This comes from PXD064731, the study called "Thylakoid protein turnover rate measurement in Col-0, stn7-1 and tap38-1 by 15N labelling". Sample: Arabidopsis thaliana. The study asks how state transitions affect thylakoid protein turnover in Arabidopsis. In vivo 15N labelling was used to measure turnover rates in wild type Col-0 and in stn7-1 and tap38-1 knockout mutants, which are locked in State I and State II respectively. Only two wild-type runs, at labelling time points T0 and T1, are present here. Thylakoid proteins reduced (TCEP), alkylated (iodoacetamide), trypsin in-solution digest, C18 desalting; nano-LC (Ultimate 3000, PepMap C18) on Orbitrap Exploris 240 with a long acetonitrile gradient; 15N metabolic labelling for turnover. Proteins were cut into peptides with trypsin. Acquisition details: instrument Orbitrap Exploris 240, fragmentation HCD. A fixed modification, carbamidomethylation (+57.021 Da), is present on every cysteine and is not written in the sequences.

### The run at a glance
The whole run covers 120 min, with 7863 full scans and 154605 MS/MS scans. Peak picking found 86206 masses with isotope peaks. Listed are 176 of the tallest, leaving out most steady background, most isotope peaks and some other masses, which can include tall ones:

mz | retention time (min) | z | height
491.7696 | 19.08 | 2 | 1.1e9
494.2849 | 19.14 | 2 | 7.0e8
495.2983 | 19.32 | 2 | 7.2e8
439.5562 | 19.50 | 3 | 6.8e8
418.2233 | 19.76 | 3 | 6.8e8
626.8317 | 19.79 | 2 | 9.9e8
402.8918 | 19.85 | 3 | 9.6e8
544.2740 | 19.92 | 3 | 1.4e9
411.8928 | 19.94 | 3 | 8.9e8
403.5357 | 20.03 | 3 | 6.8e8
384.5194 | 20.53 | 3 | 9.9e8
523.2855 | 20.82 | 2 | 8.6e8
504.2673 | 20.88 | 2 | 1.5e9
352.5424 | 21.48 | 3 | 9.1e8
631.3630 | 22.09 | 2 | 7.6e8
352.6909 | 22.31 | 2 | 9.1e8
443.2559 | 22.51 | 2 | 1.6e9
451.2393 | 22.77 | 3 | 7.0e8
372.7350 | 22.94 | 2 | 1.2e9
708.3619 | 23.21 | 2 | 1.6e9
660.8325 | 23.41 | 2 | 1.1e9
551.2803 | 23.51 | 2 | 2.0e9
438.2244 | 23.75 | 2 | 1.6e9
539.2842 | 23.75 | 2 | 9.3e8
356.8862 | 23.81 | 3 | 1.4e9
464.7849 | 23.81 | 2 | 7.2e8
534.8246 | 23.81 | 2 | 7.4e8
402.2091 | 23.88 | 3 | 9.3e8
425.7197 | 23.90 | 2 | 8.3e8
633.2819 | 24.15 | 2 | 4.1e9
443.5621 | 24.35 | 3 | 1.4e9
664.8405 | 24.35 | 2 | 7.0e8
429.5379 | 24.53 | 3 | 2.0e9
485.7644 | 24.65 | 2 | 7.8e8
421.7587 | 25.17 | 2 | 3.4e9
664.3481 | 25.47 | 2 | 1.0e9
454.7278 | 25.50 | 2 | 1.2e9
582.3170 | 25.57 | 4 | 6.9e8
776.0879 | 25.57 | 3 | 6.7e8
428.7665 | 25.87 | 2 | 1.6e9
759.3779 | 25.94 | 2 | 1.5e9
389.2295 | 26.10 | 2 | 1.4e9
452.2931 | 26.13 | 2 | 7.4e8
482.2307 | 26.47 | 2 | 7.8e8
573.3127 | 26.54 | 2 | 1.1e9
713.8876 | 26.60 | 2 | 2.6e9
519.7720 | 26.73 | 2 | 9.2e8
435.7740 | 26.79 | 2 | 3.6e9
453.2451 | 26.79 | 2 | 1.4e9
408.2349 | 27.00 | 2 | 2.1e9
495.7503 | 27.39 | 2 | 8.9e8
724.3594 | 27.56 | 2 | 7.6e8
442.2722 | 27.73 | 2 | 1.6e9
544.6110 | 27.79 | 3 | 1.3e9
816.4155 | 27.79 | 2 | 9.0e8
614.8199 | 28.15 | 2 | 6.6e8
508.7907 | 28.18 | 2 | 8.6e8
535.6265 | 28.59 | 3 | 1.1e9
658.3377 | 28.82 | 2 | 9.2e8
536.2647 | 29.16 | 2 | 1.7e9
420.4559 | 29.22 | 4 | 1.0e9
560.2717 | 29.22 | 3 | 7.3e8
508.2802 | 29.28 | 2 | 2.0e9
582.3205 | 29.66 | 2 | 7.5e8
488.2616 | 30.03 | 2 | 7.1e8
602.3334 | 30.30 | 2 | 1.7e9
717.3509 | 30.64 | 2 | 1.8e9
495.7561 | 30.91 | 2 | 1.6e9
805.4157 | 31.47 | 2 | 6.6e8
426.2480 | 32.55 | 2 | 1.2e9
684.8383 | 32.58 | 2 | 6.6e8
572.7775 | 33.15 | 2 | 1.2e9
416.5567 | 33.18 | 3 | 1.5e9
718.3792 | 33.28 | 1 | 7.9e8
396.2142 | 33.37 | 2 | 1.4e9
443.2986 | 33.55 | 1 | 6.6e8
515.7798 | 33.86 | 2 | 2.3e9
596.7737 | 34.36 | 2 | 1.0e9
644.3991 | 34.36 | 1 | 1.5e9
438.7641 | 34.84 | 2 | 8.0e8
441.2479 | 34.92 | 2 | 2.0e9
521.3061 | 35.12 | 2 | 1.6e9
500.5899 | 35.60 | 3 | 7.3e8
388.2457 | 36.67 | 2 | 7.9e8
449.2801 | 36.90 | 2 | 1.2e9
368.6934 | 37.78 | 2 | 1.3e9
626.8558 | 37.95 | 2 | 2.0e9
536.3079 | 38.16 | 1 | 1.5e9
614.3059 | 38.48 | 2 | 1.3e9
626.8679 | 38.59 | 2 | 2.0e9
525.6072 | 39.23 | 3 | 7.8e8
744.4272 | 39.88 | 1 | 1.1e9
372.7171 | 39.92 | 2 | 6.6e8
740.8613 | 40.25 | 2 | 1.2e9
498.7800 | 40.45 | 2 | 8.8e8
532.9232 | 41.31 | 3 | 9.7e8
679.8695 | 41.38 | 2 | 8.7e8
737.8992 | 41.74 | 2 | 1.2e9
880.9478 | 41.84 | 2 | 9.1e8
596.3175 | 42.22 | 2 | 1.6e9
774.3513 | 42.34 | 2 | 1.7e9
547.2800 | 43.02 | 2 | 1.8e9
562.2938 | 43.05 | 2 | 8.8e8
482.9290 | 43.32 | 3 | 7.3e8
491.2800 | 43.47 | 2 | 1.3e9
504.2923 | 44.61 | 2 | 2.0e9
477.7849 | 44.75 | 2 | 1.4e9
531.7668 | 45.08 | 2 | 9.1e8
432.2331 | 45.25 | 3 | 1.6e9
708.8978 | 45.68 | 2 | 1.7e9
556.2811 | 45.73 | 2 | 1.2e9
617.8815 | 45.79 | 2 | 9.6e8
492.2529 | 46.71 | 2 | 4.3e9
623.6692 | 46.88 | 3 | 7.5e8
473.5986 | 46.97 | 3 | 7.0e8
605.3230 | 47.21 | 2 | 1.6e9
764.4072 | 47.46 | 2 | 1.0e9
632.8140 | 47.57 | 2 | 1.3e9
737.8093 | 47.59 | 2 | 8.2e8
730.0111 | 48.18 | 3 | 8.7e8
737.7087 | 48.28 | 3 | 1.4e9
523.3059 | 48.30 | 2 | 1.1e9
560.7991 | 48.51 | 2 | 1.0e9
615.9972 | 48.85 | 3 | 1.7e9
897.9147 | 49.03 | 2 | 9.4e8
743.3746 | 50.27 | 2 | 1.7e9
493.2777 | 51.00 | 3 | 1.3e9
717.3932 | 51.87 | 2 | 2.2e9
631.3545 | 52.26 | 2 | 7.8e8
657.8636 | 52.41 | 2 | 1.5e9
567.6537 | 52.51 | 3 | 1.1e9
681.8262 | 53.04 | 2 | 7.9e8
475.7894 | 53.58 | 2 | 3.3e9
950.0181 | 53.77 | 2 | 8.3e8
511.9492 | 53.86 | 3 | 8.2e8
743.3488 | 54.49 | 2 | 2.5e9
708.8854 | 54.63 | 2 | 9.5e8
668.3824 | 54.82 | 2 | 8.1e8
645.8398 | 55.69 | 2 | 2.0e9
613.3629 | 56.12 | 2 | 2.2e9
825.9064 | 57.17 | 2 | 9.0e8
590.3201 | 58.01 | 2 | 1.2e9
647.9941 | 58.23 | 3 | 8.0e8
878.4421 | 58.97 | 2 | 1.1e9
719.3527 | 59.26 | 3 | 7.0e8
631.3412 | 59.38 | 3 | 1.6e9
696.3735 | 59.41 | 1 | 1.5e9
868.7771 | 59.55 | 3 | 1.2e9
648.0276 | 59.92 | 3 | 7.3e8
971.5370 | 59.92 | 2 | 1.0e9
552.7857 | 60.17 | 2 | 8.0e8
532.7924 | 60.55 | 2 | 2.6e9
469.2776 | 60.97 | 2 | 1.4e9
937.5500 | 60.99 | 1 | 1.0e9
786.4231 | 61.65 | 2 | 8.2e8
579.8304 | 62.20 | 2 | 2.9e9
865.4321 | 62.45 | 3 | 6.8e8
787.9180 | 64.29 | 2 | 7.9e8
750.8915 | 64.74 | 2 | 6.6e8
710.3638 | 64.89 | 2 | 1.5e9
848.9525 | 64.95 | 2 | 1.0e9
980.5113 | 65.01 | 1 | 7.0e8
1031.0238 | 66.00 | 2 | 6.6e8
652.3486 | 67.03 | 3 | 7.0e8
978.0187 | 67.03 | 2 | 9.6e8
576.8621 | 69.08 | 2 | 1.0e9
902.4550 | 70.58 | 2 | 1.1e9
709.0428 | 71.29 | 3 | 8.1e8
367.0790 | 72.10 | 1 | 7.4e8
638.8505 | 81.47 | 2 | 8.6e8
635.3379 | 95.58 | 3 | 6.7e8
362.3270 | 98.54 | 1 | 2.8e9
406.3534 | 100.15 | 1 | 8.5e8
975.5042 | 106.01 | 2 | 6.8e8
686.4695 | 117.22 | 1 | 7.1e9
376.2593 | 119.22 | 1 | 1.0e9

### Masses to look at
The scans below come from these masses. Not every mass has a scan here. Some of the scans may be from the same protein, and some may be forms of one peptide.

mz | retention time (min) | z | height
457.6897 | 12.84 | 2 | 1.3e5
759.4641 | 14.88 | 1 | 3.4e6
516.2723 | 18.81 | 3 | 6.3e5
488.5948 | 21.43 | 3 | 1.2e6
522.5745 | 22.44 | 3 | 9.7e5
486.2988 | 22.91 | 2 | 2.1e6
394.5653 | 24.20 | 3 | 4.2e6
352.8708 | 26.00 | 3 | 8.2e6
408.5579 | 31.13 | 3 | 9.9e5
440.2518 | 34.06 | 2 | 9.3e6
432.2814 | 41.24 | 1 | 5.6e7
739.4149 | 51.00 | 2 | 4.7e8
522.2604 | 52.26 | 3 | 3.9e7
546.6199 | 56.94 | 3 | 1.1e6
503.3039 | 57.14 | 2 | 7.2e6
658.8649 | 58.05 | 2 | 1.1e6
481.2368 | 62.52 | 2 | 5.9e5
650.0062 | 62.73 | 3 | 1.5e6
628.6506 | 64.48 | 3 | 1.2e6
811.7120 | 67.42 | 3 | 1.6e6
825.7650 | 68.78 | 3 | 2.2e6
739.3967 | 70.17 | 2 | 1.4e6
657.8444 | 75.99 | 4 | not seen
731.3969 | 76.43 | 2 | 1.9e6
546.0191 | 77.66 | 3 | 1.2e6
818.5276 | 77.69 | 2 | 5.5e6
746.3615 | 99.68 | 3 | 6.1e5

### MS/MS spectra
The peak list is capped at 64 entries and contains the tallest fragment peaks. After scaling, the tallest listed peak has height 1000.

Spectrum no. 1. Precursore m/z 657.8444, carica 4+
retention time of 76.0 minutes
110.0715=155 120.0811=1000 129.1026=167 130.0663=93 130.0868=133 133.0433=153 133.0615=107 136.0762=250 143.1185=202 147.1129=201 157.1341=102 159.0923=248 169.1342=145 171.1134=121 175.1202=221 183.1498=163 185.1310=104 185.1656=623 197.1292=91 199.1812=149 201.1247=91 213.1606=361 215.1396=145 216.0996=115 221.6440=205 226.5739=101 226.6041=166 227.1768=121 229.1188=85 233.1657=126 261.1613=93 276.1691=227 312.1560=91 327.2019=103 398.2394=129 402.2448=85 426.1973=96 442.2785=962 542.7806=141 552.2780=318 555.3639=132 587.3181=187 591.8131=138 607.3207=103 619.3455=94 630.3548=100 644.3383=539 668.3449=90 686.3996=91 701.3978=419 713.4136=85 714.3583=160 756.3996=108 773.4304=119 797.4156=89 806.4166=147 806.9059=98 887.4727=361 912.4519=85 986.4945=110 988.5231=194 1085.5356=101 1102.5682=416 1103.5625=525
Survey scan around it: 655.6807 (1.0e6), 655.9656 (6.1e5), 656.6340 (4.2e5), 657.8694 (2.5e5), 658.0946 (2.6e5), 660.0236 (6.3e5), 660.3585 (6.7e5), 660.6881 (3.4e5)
Interpretation: LLGEALQCVEELGLPSYHPEFVK
Probability correct: 0.90
Runners-up: none found
Annotated peaks: 120.0811 -> Imm-F; 1103.5625 -> y9; 552.2780 -> y9^2; 136.0762 -> Imm-Y; 147.1129 -> y1; 129.1026 -> y1-H2O; 110.0715 -> Imm-H; 133.0433 -> Imm-C(cam); 199.1812 -> a2; 130.0868 -> y1-NH3; 227.1768 -> b2; 756.3996 -> y6; 1085.5356 -> y9-H2O; 619.3455 -> y5; 197.1292 -> y3^2
Probably mixed in: VINTWADIINR (2+, m/z 657.86): 175.1202 -> y1; 213.1606 -> b2; 327.2019 -> b3; 402.2448 -> y3; 630.3548 -> y5; 701.3978 -> y6; 887.4727 -> y7; 988.5231 -> y8; 1102.5682 -> y9

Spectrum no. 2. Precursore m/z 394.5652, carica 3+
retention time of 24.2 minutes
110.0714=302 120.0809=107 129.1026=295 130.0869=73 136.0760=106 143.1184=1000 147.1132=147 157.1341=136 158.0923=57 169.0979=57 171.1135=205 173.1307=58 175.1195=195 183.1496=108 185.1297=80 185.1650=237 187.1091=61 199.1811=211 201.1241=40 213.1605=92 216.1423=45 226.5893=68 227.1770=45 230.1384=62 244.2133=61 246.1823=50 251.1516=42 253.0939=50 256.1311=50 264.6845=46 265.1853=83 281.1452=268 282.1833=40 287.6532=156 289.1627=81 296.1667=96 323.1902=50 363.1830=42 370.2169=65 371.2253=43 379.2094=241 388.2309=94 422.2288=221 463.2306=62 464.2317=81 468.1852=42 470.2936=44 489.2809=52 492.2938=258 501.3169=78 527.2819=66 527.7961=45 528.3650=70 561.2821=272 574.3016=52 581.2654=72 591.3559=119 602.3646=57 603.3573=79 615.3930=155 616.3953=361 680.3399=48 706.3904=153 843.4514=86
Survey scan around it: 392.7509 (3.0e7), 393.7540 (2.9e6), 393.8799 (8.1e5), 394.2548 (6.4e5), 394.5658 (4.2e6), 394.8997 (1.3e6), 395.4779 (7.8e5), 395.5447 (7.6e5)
Interpretation: KPLHDVLGFR
Probability correct: 0.99
Runners-up: none found
Annotated peaks: 110.0714 -> Imm-H; 492.2938 -> y4; 379.2094 -> y3; 422.2288 -> y7^2; 175.1195 -> y1; 287.6532 -> b5-NH3^2; 706.3904 -> y6; 120.0809 -> Imm-F; 296.1667 -> b5^2; 843.4514 -> y7; 230.1384 -> b4-NH3^2; 463.2306 -> internal PLHD; 158.0923 -> y1-NH3; 574.3016 -> b5-NH3

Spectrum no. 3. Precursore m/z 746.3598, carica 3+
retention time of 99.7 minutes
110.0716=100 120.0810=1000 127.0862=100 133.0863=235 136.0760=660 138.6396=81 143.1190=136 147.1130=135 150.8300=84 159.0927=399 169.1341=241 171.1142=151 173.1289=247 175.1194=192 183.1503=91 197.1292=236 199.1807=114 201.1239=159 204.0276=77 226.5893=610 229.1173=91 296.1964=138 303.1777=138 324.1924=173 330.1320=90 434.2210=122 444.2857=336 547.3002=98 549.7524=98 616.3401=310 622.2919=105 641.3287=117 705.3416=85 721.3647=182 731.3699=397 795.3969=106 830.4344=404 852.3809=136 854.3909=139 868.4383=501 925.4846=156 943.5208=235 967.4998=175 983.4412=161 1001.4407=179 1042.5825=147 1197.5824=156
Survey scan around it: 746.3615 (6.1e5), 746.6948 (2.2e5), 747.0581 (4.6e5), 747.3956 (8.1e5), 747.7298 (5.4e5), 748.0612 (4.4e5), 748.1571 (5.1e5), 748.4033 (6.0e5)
Interpretation: (-17.03)-QLVVDDAAETNMVFSSLMGAR
Probability correct: 0.90
Runners-up: none found
Annotated peaks: 120.0810 -> Imm-F; 868.4383 -> y8; 197.1292 -> a2; 175.1194 -> y1; 721.3647 -> y7; 967.4998 -> y9; 324.1924 -> b3; 303.1777 -> y3; 296.1964 -> a3; 434.2210 -> y4; 795.3969 -> b8; 547.3002 -> y5; 330.1320 -> internal VDD
Probably mixed in: MPTFFETFPVVLVDGDGIVR (3+, m/z 747.06): 616.3401 -> y6; 731.3699 -> y7; 830.4344 -> y8; 943.5208 -> y9; 1001.4407 -> b8

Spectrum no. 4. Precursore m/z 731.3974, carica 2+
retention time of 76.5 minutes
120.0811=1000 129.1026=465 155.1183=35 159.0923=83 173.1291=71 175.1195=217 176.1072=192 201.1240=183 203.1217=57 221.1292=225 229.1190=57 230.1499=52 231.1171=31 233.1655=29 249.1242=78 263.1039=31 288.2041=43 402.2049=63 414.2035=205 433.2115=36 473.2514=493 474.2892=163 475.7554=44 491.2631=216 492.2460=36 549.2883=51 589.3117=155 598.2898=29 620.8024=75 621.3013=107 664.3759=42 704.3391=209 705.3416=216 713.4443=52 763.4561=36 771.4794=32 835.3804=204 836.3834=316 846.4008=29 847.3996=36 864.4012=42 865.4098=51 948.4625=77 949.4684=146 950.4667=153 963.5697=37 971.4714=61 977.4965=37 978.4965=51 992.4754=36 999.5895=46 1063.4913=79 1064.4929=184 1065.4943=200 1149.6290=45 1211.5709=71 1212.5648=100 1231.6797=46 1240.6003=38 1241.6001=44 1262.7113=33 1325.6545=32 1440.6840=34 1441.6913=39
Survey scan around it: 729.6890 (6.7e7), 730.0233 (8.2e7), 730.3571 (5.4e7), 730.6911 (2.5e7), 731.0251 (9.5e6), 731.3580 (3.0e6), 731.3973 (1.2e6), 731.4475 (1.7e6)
Interpretation: VMTMDIEQLLLR
Probability correct: 0.90
Runners-up: none found
Annotated peaks: 175.1195 -> y1; 203.1217 -> a2; 999.5895 -> y8; 1231.6797 -> y10; 288.2041 -> y2; 771.4794 -> y6; 231.1171 -> b2

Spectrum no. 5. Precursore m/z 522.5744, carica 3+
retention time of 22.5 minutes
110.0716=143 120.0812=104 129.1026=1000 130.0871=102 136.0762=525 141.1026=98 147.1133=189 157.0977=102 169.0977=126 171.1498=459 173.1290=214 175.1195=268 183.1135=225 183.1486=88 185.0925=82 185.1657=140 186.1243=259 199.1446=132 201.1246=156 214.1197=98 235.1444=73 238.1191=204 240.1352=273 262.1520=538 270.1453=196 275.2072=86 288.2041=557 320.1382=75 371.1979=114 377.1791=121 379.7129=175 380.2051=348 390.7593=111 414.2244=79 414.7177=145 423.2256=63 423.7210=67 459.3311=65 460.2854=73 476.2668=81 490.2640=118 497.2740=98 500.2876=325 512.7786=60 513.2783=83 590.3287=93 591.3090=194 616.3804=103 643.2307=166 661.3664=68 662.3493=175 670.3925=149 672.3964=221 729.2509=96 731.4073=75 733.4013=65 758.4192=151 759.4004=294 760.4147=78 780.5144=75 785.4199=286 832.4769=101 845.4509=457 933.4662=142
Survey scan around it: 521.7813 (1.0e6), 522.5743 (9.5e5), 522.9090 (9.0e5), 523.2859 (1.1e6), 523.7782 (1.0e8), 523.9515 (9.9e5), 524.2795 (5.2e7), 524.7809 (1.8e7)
Interpretation: (-17.03)-QAHYCYDDAALKK
Probability correct: 0.90
Runners-up: none found
Annotated peaks: 129.1026 -> y1-H2O; 136.0762 -> Imm-Y; 147.1133 -> y1; 643.2307 -> b5; 110.0716 -> Imm-H; 130.0871 -> y1-NH3; 275.2072 -> y2; 760.4147 -> y7; 320.1382 -> b3; 459.3311 -> y4

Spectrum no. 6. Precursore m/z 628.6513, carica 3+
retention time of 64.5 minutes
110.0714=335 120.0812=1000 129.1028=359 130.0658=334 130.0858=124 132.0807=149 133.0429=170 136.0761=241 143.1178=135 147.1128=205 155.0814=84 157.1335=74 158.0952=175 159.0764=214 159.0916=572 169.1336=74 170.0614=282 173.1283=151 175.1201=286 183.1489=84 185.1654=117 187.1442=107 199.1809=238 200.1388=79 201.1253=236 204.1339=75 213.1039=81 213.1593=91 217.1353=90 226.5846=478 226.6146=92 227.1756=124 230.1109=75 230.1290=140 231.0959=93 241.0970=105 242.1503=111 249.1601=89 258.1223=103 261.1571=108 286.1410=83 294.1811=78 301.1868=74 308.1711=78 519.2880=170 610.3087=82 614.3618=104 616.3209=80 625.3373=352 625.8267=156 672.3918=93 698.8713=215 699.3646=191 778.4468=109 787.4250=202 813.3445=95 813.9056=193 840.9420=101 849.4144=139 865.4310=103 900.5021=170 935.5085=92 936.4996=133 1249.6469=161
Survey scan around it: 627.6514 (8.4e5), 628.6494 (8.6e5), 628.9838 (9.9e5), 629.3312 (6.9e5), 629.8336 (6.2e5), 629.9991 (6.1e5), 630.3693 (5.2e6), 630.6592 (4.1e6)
Interpretation: WATEFPDHLDALLAER
Probability correct: 0.99
Runners-up: none found
Annotated peaks: 120.0812 -> Imm-F; 159.0916 -> Imm-W; 625.3373 -> y11^2; 110.0714 -> Imm-H; 175.1201 -> y1; 199.1809 -> internal LL-CO; 698.8713 -> y12^2; 787.4250 -> y7; 813.9056 -> y14^2; 158.0952 -> y1-NH3; 900.5021 -> y8; 519.2880 -> y9^2; 1249.6469 -> y11; 230.1290 -> a2; 849.4144 -> y15^2; 227.1756 -> internal LL; 258.1223 -> b2; 672.3918 -> y6; 231.0959 -> internal TE; 616.3209 -> y11-H2O^2; 301.1868 -> y5^2

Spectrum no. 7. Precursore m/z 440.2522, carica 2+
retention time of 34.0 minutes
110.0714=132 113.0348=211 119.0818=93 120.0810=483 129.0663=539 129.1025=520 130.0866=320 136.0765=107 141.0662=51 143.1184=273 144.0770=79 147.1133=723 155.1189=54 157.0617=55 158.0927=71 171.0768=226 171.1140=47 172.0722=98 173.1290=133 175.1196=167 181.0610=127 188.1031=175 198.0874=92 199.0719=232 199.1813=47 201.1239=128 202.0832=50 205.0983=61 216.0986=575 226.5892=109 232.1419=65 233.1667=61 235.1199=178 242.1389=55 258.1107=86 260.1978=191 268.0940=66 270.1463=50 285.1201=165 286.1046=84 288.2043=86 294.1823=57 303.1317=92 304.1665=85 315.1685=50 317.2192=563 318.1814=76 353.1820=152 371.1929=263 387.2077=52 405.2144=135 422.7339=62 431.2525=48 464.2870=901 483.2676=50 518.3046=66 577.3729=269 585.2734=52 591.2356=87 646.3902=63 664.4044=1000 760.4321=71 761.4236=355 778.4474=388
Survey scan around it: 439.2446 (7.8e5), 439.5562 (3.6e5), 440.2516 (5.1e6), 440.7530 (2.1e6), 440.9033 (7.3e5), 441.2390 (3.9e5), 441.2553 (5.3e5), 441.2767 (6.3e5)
Interpretation: TNSLFGLK
Probability correct: 0.99
Runners-up: none found
Annotated peaks: 664.4044 -> y6; 464.2870 -> y4; 147.1133 -> y1; 216.0986 -> b2; 317.2192 -> y3; 129.1025 -> y1-H2O; 120.0810 -> Imm-F; 778.4474 -> y7; 761.4236 -> y7-NH3; 130.0866 -> y1-NH3; 143.1184 -> internal GL-CO; 577.3729 -> y5; 199.0719 -> b2-NH3; 260.1978 -> y2; 188.1031 -> a2; 285.1201 -> b3-H2O; 405.2144 -> internal SLFG; 173.1290 -> internal SL-CO; 201.1239 -> internal SL; 303.1317 -> b3; 198.0874 -> b2-H2O; 286.1046 -> b3-NH3; 318.1814 -> internal LFG; 760.4321 -> y7-H2O; 646.3902 -> y6-H2O; 205.0983 -> internal FG; 202.0832 -> internal NS; 315.1685 -> internal NSL; 171.1140 -> internal GL

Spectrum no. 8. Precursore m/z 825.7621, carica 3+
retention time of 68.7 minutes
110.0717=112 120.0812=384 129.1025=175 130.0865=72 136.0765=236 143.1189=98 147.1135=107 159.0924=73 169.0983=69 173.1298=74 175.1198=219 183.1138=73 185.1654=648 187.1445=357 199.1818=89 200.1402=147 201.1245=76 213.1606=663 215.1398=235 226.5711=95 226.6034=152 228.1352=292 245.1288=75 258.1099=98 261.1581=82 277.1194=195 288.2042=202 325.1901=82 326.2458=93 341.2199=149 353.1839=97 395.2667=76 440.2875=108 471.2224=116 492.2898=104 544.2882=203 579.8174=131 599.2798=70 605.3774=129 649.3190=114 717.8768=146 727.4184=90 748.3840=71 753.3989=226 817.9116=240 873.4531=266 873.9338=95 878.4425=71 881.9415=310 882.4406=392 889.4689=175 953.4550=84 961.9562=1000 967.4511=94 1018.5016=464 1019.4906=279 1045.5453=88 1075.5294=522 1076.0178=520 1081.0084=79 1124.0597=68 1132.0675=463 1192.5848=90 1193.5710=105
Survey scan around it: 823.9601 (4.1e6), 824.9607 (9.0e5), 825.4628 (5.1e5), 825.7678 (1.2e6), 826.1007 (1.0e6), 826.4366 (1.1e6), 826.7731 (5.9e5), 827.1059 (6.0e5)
Interpretation: VLLNICQEAFEGASQLREELR
Probability correct: 0.99
Runners-up: none found
Annotated peaks: 961.9562 -> y16^2; 213.1606 -> b2; 185.1654 -> a2; 1075.5294 -> y18^2; 1018.5016 -> y17^2; 1132.0675 -> y19^2; 882.4406 -> y15^2 iso1; 120.0812 -> Imm-F; 881.9415 -> y15^2; 228.1352 -> internal LN; 817.9116 -> y14^2; 753.3989 -> y13^2; 175.1198 -> y1; 288.2042 -> y2; 277.1194 -> internal FE; 341.2199 -> internal LLN; 200.1402 -> internal LN-CO; 717.8768 -> y12^2; 579.8174 -> y10^2; 440.2875 -> b4; 258.1099 -> internal QE; 326.2458 -> b3; 953.4550 -> y16-NH3^2

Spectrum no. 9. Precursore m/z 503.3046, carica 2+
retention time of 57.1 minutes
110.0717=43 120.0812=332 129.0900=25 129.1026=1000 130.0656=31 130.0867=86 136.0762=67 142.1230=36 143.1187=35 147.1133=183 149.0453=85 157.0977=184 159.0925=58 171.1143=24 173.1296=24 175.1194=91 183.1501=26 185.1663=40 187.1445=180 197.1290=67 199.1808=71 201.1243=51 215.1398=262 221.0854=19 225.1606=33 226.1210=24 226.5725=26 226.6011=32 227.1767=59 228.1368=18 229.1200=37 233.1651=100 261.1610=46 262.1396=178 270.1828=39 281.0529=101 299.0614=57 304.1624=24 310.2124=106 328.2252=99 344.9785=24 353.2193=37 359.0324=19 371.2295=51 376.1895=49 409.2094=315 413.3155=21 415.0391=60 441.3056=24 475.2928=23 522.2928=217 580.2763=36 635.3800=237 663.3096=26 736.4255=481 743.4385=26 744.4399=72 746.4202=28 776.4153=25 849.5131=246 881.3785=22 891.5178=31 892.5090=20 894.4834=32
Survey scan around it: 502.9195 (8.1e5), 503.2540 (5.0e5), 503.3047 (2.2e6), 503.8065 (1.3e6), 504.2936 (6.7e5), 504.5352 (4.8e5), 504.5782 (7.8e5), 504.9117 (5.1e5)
Interpretation: GVITLIFDK
Probability correct: 0.99
Runners-up: none found
Annotated peaks: 129.1026 -> a2; 736.4255 -> y6; 120.0812 -> Imm-F; 409.2094 -> y3; 215.1398 -> internal IT; 849.5131 -> y7; 635.3800 -> y5; 522.2928 -> y4; 157.0977 -> b2; 147.1133 -> y1; 187.1445 -> internal IT-CO; 262.1396 -> y2; 310.2124 -> internal ITL-H2O; 233.1651 -> internal IF-CO; 328.2252 -> internal ITL; 130.0867 -> y1-NH3; 199.1808 -> internal LI-CO; 197.1290 -> internal IT-H2O; 227.1767 -> internal LI; 371.2295 -> b4; 376.1895 -> internal IFD; 261.1610 -> internal IF; 270.1828 -> b3; 353.2193 -> b4-H2O; 441.3056 -> internal ITLI; 475.2928 -> internal TLIF

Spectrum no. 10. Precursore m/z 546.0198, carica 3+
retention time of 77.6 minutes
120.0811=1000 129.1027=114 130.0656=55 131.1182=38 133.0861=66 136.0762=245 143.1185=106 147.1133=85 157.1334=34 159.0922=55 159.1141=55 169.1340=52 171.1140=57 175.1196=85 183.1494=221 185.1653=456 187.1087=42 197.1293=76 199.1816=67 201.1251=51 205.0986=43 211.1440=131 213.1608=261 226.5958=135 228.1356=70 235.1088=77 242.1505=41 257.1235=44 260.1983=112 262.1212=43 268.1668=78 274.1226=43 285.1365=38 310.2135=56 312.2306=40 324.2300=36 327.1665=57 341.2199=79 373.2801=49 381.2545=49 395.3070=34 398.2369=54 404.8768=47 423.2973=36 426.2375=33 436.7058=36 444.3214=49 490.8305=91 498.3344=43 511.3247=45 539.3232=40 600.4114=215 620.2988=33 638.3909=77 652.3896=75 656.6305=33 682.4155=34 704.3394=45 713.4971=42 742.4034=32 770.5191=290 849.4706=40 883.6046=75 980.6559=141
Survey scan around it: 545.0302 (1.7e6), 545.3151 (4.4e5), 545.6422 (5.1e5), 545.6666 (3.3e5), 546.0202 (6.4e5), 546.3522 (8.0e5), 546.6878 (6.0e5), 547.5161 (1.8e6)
Interpretation: IVVSVGTPLGLGVAILK
Probability correct: 0.99
Runners-up: none found
Annotated peaks: 185.1653 -> a2; 770.5191 -> y8; 213.1608 -> b2; 600.4114 -> y6; 980.6559 -> y10; 129.1027 -> y1-H2O; 260.1983 -> y2; 490.8305 -> y10^2; 147.1133 -> y1; 341.2199 -> internal LGLG; 268.1668 -> internal PLG; 638.3909 -> b7-H2O; 883.6046 -> y9; 228.1356 -> internal GLG; 444.3214 -> y4; 373.2801 -> y3; 381.2545 -> b4-H2O; 498.3344 -> b5; 713.4971 -> y7; 312.2306 -> b3

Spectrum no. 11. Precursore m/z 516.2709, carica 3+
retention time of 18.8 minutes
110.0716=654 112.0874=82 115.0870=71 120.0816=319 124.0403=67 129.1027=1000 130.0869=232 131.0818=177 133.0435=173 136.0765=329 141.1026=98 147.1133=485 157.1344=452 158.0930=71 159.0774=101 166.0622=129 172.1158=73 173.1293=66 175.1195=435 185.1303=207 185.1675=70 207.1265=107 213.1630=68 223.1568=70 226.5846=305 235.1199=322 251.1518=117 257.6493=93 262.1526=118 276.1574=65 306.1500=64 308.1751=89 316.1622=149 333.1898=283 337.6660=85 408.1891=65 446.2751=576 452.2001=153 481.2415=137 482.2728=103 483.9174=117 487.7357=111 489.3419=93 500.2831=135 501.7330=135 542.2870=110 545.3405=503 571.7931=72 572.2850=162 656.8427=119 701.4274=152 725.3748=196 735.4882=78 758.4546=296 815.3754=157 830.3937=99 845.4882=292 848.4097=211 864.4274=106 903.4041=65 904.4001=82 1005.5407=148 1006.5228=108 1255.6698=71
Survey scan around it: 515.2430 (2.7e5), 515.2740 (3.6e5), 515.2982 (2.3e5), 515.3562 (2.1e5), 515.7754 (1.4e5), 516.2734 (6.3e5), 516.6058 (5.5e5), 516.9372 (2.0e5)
Interpretation: no reliable match

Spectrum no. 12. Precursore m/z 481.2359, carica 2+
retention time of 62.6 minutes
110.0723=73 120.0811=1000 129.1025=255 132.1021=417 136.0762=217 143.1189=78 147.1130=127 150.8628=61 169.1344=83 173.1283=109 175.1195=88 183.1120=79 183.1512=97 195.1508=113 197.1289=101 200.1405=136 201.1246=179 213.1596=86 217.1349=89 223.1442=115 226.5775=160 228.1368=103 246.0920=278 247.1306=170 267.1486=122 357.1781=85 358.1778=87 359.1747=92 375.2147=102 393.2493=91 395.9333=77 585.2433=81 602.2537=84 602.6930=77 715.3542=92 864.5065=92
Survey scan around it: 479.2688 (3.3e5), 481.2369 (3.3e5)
Interpretation: MNLENLDI
Probability correct: 0.99
Runners-up: none found
Annotated peaks: 132.1021 -> y1; 246.0920 -> b2; 247.1306 -> y2; 359.1747 -> b3; 715.3542 -> b6; 357.1781 -> internal NLE; 602.2537 -> b5; 585.2433 -> b5-NH3

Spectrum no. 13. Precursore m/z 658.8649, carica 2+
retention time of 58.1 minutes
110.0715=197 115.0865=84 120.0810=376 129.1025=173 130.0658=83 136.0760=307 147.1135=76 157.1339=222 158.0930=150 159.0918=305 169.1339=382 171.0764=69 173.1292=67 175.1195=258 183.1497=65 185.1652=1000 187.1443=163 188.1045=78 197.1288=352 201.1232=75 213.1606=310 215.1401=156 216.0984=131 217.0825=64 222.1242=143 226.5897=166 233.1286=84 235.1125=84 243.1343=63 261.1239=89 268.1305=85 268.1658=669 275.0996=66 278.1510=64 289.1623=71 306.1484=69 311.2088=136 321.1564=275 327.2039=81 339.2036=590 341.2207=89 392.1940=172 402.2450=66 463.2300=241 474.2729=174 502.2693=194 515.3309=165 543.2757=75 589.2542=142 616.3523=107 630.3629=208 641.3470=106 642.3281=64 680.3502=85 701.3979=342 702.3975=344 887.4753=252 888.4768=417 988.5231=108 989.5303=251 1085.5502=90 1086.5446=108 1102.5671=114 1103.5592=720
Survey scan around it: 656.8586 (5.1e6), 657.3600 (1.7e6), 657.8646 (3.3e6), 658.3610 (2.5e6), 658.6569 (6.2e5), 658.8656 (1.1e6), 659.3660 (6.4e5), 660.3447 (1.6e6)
Interpretation: no confident match
Some peaks fit a peptide that may have been co-isolated: VINTWADIINR (2+, m/z 657.87): 175.1195 -> y1; 213.1606 -> b2; 289.1623 -> y2; 327.2039 -> b3; 402.2450 -> y3; 515.3309 -> y4; 701.3979 -> y6; 887.4753 -> y7; 988.5231 -> y8; 1102.5671 -> y9

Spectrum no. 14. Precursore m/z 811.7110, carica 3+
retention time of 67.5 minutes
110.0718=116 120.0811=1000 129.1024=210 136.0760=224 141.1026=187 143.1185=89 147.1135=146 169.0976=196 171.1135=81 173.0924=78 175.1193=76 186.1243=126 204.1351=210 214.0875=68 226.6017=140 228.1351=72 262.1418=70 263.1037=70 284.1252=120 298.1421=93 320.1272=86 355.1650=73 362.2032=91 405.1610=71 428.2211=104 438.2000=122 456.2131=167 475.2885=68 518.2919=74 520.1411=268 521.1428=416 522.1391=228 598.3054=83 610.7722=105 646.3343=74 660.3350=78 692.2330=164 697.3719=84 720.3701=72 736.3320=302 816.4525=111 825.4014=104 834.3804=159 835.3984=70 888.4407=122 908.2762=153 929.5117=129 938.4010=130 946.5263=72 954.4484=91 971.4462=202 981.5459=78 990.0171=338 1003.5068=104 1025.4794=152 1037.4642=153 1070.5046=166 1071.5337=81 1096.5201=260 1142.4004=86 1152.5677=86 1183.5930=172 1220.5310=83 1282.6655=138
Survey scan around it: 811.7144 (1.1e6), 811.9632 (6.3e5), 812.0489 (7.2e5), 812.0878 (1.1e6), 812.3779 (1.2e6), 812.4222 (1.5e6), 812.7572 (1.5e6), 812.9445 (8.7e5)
Interpretation: EDNRFEFVNSVAAEATEYVDK
Probability correct: 0.90
Runners-up: none found
Annotated peaks: 120.0811 -> Imm-F; 1096.5201 -> y10; 136.0760 -> Imm-Y; 129.1024 -> y1-H2O; 1037.4642 -> b8; 1025.4794 -> y9; 147.1135 -> y1; 938.4010 -> b7; 610.7722 -> b10-H2O^2; 825.4014 -> y7; 954.4484 -> y8; 598.3054 -> y11^2; 1220.5310 -> b10-H2O; 262.1418 -> y2

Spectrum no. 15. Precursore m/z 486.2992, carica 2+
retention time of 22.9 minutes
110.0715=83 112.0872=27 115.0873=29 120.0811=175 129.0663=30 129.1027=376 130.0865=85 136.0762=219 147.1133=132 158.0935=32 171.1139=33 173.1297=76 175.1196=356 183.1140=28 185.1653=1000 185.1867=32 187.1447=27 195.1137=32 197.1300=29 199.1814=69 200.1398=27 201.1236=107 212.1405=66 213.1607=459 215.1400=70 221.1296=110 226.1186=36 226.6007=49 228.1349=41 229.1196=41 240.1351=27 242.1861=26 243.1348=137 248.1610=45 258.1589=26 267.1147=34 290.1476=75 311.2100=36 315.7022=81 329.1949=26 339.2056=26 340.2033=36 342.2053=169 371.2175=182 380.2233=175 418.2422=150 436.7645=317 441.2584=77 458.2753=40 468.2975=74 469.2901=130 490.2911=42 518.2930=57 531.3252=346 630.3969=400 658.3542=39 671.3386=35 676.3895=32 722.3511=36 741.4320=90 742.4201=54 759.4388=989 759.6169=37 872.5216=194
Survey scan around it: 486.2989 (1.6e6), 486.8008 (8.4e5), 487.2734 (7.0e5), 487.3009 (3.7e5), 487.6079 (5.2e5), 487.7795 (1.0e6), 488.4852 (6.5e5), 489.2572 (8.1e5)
Interpretation: VLEVLKDR
Probability correct: 0.99
Runners-up: none found
Annotated peaks: 185.1653 -> a2; 759.4388 -> y6; 213.1607 -> b2; 630.3969 -> y5; 175.1196 -> y1; 531.3252 -> y4; 436.7645 -> y7^2; 872.5216 -> y7; 371.2175 -> y6-H2O^2; 380.2233 -> y6^2; 342.2053 -> b3; 418.2422 -> y3; 243.1348 -> internal LE; 201.1236 -> internal EV-CO; 741.4320 -> y6-H2O; 315.7022 -> y5^2; 290.1476 -> y2; 215.1400 -> internal LE-CO; 742.4201 -> y6-NH3; 229.1196 -> internal EV; 158.0935 -> y1-NH3; 112.0872 -> Imm-R-NH3; 242.1861 -> internal LK

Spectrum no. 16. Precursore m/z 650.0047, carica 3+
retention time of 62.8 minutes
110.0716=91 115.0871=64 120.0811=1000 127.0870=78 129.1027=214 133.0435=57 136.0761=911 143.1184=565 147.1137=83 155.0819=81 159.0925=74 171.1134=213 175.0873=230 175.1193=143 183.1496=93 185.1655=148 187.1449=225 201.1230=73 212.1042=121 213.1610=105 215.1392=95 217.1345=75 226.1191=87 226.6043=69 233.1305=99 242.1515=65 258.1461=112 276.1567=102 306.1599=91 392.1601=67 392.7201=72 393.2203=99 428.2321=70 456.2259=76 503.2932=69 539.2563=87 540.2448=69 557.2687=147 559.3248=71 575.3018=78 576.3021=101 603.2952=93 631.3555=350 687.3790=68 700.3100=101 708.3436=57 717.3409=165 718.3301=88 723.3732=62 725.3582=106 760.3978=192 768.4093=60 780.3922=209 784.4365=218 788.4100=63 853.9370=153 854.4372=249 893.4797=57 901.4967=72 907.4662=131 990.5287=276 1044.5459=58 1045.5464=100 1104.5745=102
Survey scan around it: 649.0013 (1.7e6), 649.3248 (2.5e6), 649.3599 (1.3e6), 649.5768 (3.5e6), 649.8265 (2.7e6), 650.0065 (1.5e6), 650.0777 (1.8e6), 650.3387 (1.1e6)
Interpretation: VLLNICQEAFEGASQLR
Probability correct: 0.90
Runners-up: none found
Annotated peaks: 120.0811 -> Imm-F; 631.3555 -> y6; 760.3978 -> y7; 185.1655 -> a2; 175.1193 -> y1; 907.4662 -> y8; 213.1610 -> b2; 503.2932 -> y4; 133.0435 -> Imm-C(cam)
Probably mixed in: FHSLVGFLPYPQLSPSR (3+, m/z 649.02): 559.3248 -> y5; 687.3790 -> y6; 784.4365 -> y7; 788.4100 -> b7; 901.4967 -> b8; 1044.5459 -> y9

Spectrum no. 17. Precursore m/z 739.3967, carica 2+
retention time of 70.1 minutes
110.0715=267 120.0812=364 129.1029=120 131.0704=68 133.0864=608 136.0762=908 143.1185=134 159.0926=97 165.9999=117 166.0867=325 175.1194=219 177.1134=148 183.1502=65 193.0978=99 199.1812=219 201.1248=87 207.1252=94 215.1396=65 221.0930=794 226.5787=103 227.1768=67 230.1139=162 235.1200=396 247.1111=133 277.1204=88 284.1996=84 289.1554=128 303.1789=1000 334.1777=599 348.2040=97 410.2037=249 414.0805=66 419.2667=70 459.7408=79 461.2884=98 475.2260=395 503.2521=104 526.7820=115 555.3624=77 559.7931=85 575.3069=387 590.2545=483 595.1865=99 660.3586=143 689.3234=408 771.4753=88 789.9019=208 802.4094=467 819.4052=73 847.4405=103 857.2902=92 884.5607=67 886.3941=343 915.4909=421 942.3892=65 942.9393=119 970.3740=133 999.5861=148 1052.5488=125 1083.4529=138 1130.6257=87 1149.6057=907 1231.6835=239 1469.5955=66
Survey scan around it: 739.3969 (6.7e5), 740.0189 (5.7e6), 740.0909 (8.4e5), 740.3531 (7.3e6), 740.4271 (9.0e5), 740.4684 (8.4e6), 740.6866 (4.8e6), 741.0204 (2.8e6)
Relative to scan 4, this peptide measures about 16.00 Da heavier. Shared peaks include scan 4's y1, y6, y8 and y10. Shifted by that mass: that scan's b2 to 247.1111.
Interpretation: VM(+15.99)TMDIEQLLLR
Probability correct: 0.90
Runners-up: none found
Annotated peaks: 1231.6835 -> y10; 175.1194 -> y1; 999.5861 -> y8; 247.1111 -> b2; 771.4753 -> y6; 1130.6257 -> y9; 884.5607 -> y7

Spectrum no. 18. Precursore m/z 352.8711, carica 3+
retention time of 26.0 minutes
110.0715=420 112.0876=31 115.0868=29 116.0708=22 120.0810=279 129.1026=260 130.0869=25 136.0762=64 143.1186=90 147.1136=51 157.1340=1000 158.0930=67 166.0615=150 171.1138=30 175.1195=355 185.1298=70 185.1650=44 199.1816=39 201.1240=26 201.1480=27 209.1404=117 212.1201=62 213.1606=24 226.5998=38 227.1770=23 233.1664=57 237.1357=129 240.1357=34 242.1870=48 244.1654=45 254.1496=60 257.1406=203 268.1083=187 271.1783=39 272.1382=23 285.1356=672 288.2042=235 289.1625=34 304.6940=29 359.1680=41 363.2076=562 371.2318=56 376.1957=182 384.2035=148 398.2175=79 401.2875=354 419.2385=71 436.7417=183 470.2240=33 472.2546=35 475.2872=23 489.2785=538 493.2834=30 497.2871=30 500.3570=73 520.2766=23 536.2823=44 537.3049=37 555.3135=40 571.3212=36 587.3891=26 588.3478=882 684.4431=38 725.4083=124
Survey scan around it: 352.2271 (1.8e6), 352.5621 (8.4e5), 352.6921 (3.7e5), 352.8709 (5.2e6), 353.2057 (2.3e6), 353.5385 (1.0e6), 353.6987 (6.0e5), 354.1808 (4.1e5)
Interpretation: AIFHVLSNR
Probability correct: 0.99
Runners-up: none found
Annotated peaks: 157.1340 -> a2; 588.3478 -> y5; 285.1356 -> internal FH; 363.2076 -> y6^2; 489.2785 -> y4; 110.0715 -> Imm-H; 175.1195 -> y1; 120.0810 -> Imm-F; 257.1406 -> internal FH-CO; 436.7417 -> y7^2; 376.1957 -> y3; 384.2035 -> internal FHV; 237.1357 -> internal HV; 725.4083 -> y6; 209.1404 -> internal HV-CO; 398.2175 -> internal IFH; 185.1298 -> b2; 158.0930 -> y1-NH3; 185.1650 -> internal VL-CO; 359.1680 -> y3-NH3; 571.3212 -> y5-NH3; 472.2546 -> y4-NH3; 289.1625 -> y2; 112.0876 -> Imm-R-NH3; 493.2834 -> y8^2; 497.2871 -> internal IFHV; 201.1240 -> internal LS; 213.1606 -> internal VL; 272.1382 -> y2-NH3
Probably mixed in: LKEPSVLLR (3+, m/z 352.23): 242.1870 -> b2; 288.2042 -> y2; 371.2318 -> b3; 401.2875 -> y3; 500.3570 -> y4; 555.3135 -> b5; 587.3891 -> y5; 684.4431 -> y6

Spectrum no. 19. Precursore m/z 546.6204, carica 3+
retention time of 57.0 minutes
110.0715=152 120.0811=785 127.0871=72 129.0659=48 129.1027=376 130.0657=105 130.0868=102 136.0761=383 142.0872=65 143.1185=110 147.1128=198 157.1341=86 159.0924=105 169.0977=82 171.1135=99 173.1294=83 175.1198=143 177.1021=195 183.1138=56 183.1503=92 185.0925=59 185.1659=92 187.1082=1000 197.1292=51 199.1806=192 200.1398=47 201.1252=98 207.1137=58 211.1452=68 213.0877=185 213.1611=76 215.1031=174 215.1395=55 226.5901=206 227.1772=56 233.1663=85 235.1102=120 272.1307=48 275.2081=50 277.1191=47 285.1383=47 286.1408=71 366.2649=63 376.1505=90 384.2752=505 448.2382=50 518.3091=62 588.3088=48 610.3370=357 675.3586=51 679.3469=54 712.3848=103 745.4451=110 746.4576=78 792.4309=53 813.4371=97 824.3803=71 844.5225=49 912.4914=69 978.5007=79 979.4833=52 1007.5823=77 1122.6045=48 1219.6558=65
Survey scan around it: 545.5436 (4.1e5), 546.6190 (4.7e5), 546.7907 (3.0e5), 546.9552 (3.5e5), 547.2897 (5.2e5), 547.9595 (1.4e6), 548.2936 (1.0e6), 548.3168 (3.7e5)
Interpretation: DVGFPDYVLEEVKK
Probability correct: 0.99
Runners-up: none found
Annotated peaks: 187.1082 -> a2; 120.0811 -> Imm-F; 136.0761 -> Imm-Y; 129.1027 -> y1-H2O; 610.3370 -> y10^2; 147.1128 -> y1; 213.0877 -> internal PD; 215.1031 -> b2; 745.4451 -> y6; 712.3848 -> y12^2; 130.0868 -> y1-NH3; 185.1659 -> internal VL-CO; 376.1505 -> internal PDY; 1007.5823 -> y8; 213.1611 -> internal VL; 1219.6558 -> y10; 185.0925 -> internal PD-CO; 675.3586 -> y11-NH3^2; 275.2081 -> y2; 844.5225 -> y7; 1122.6045 -> y9

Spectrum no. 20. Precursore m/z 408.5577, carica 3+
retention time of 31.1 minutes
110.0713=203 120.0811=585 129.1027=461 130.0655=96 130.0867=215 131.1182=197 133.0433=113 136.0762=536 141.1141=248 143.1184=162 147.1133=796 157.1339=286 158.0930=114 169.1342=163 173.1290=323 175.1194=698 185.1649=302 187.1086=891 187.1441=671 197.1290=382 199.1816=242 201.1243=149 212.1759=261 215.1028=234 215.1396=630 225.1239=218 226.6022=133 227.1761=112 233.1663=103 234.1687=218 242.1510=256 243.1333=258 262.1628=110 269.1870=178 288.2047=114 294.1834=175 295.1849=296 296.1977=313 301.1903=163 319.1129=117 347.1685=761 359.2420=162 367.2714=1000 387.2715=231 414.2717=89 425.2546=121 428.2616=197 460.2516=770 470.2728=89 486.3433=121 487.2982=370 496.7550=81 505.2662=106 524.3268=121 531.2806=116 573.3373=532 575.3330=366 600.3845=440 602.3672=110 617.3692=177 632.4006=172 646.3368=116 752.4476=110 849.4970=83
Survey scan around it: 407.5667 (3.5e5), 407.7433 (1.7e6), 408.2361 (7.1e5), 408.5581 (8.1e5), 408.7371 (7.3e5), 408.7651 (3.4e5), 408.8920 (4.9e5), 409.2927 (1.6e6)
Interpretation: TICPDLHIVR
Probability correct: 0.99
Runners-up: none found
Annotated peaks: 175.1194 -> y1; 187.1441 -> a2; 215.1396 -> b2; 197.1290 -> b2-H2O; 387.2715 -> y3; 110.0713 -> Imm-H; 425.2546 -> y7^2; 524.3268 -> y4; 158.0930 -> y1-NH3; 133.0433 -> Imm-C(cam); 752.4476 -> y6; 505.2662 -> y8^2; 849.4970 -> y7; 496.7550 -> y8-NH3^2

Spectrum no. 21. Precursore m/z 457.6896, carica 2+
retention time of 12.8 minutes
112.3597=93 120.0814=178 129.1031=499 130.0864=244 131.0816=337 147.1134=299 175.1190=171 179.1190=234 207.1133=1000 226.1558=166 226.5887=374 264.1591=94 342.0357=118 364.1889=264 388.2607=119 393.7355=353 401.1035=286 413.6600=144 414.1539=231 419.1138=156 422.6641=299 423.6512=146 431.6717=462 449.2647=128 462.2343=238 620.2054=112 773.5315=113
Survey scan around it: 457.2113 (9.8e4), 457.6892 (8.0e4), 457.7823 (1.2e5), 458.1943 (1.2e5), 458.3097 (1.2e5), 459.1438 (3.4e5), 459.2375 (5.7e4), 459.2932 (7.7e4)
Interpretation: unassigned

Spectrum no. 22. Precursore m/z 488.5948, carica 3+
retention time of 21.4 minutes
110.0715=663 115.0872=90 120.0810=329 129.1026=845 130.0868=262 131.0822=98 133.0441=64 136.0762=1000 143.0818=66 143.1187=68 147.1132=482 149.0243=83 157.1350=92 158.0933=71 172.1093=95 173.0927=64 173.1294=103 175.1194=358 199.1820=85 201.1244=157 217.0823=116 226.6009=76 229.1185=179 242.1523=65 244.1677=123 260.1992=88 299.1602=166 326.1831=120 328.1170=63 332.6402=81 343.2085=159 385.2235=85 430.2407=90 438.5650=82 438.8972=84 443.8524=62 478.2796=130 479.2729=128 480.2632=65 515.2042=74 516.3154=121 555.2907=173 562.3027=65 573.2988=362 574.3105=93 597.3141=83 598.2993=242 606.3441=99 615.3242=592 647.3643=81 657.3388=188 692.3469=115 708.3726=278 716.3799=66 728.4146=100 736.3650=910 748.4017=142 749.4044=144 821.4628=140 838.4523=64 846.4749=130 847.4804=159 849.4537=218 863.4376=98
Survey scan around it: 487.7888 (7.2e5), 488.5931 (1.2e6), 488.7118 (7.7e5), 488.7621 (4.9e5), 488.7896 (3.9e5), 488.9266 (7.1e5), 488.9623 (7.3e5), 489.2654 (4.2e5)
Interpretation: RIDSTYIQGSPAR
Probability correct: 0.99
Runners-up: none found
Annotated peaks: 136.0762 -> Imm-Y; 736.3650 -> b6; 615.3242 -> y6; 573.2988 -> b5; 175.1194 -> y1; 708.3726 -> a6; 598.2993 -> y6-NH3; 849.4537 -> b7; 229.1185 -> internal ID; 555.2907 -> b5-H2O; 299.1602 -> y6-H2O^2; 343.2085 -> y3; 201.1244 -> internal ID-CO; 326.1831 -> y3-NH3; 728.4146 -> y7; 172.1093 -> y3^2; 430.2407 -> y4; 385.2235 -> b3; 597.3141 -> y6-H2O; 158.0933 -> y1-NH3; 242.1523 -> internal IQ

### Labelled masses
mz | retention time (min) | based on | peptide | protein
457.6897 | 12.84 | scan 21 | not assigned | -
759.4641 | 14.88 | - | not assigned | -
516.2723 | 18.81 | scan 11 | not assigned | -
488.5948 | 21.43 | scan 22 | RIDSTYIQGSPAR | FKBP20-2
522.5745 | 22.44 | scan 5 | (-17.03)-QAHYCYDDAALKK | GYRBC
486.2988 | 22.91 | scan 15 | VLEVLKDR | At5g52780
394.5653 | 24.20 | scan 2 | KPLHDVLGFR | GYRBC
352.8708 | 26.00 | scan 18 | AIFHVLSNR | PTAC7
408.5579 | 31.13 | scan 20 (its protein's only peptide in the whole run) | TICPDLHIVR | VPS29 (rests on one peptide)
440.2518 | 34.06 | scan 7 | TNSLFGLK | At5g52780
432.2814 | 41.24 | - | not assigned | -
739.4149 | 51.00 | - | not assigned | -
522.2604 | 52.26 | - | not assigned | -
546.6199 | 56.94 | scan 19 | DVGFPDYVLEEVKK | RH20
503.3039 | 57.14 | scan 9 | GVITLIFDK | EIF(ISO)4G1
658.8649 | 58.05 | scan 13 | not assigned | -
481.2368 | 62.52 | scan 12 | MNLENLDI | GYRBC
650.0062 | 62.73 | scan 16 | VLLNICQEAFEGASQLR | EIF(ISO)4G1
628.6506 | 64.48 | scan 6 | WATEFPDHLDALLAER | EXO84B
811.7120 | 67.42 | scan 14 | EDNRFEFVNSVAAEATEYVDK | PTAC7
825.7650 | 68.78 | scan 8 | VLLNICQEAFEGASQLREELR | EIF(ISO)4G1
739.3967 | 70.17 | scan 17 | VM(+15.99)TMDIEQLLLR | PTAC7
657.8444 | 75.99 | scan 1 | LLGEALQCVEELGLPSYHPEFVK | EIF(ISO)4G1
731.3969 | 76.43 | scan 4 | VMTMDIEQLLLR | PTAC7
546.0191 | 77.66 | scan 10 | IVVSVGTPLGLGVAILK | At5g52780
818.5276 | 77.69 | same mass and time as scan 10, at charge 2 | IVVSVGTPLGLGVAILK | At5g52780
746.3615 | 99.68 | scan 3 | (-17.03)-QLVVDDAAETNMVFSSLMGAR | GYRBC

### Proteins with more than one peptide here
- Scans 1, 8, 9 and 16: 4 peptides of Eukaryotic translation initiation factor isoform 4G-1 (EIF(ISO)4G1, Q93ZT6). These scans cover residues 251-259, 299-319 and 633-655 of its 780 residues.
- Scans 2, 3, 5 and 12: 4 peptides of DNA gyrase subunit B, chloroplastic (GYRBC, Q9SS38). These scans cover residues 327-336, 635-647, 688-708 and 723-730 of its 730 residues.
- Scans 4, 14, 17 and 18: 3 peptides of Protein PLASTID TRANSCRIPTIONALLY ACTIVE 7 (PTAC7, Q8VZV9). These scans cover residues 80-112 and 123-131 of its 161 residues.
- Scans 7, 10 and 15: 3 peptides of Uncharacterized protein PAM68-like (At5g52780, Q9LTD9). These scans cover residues 84-108 and 147-154 of its 168 residues.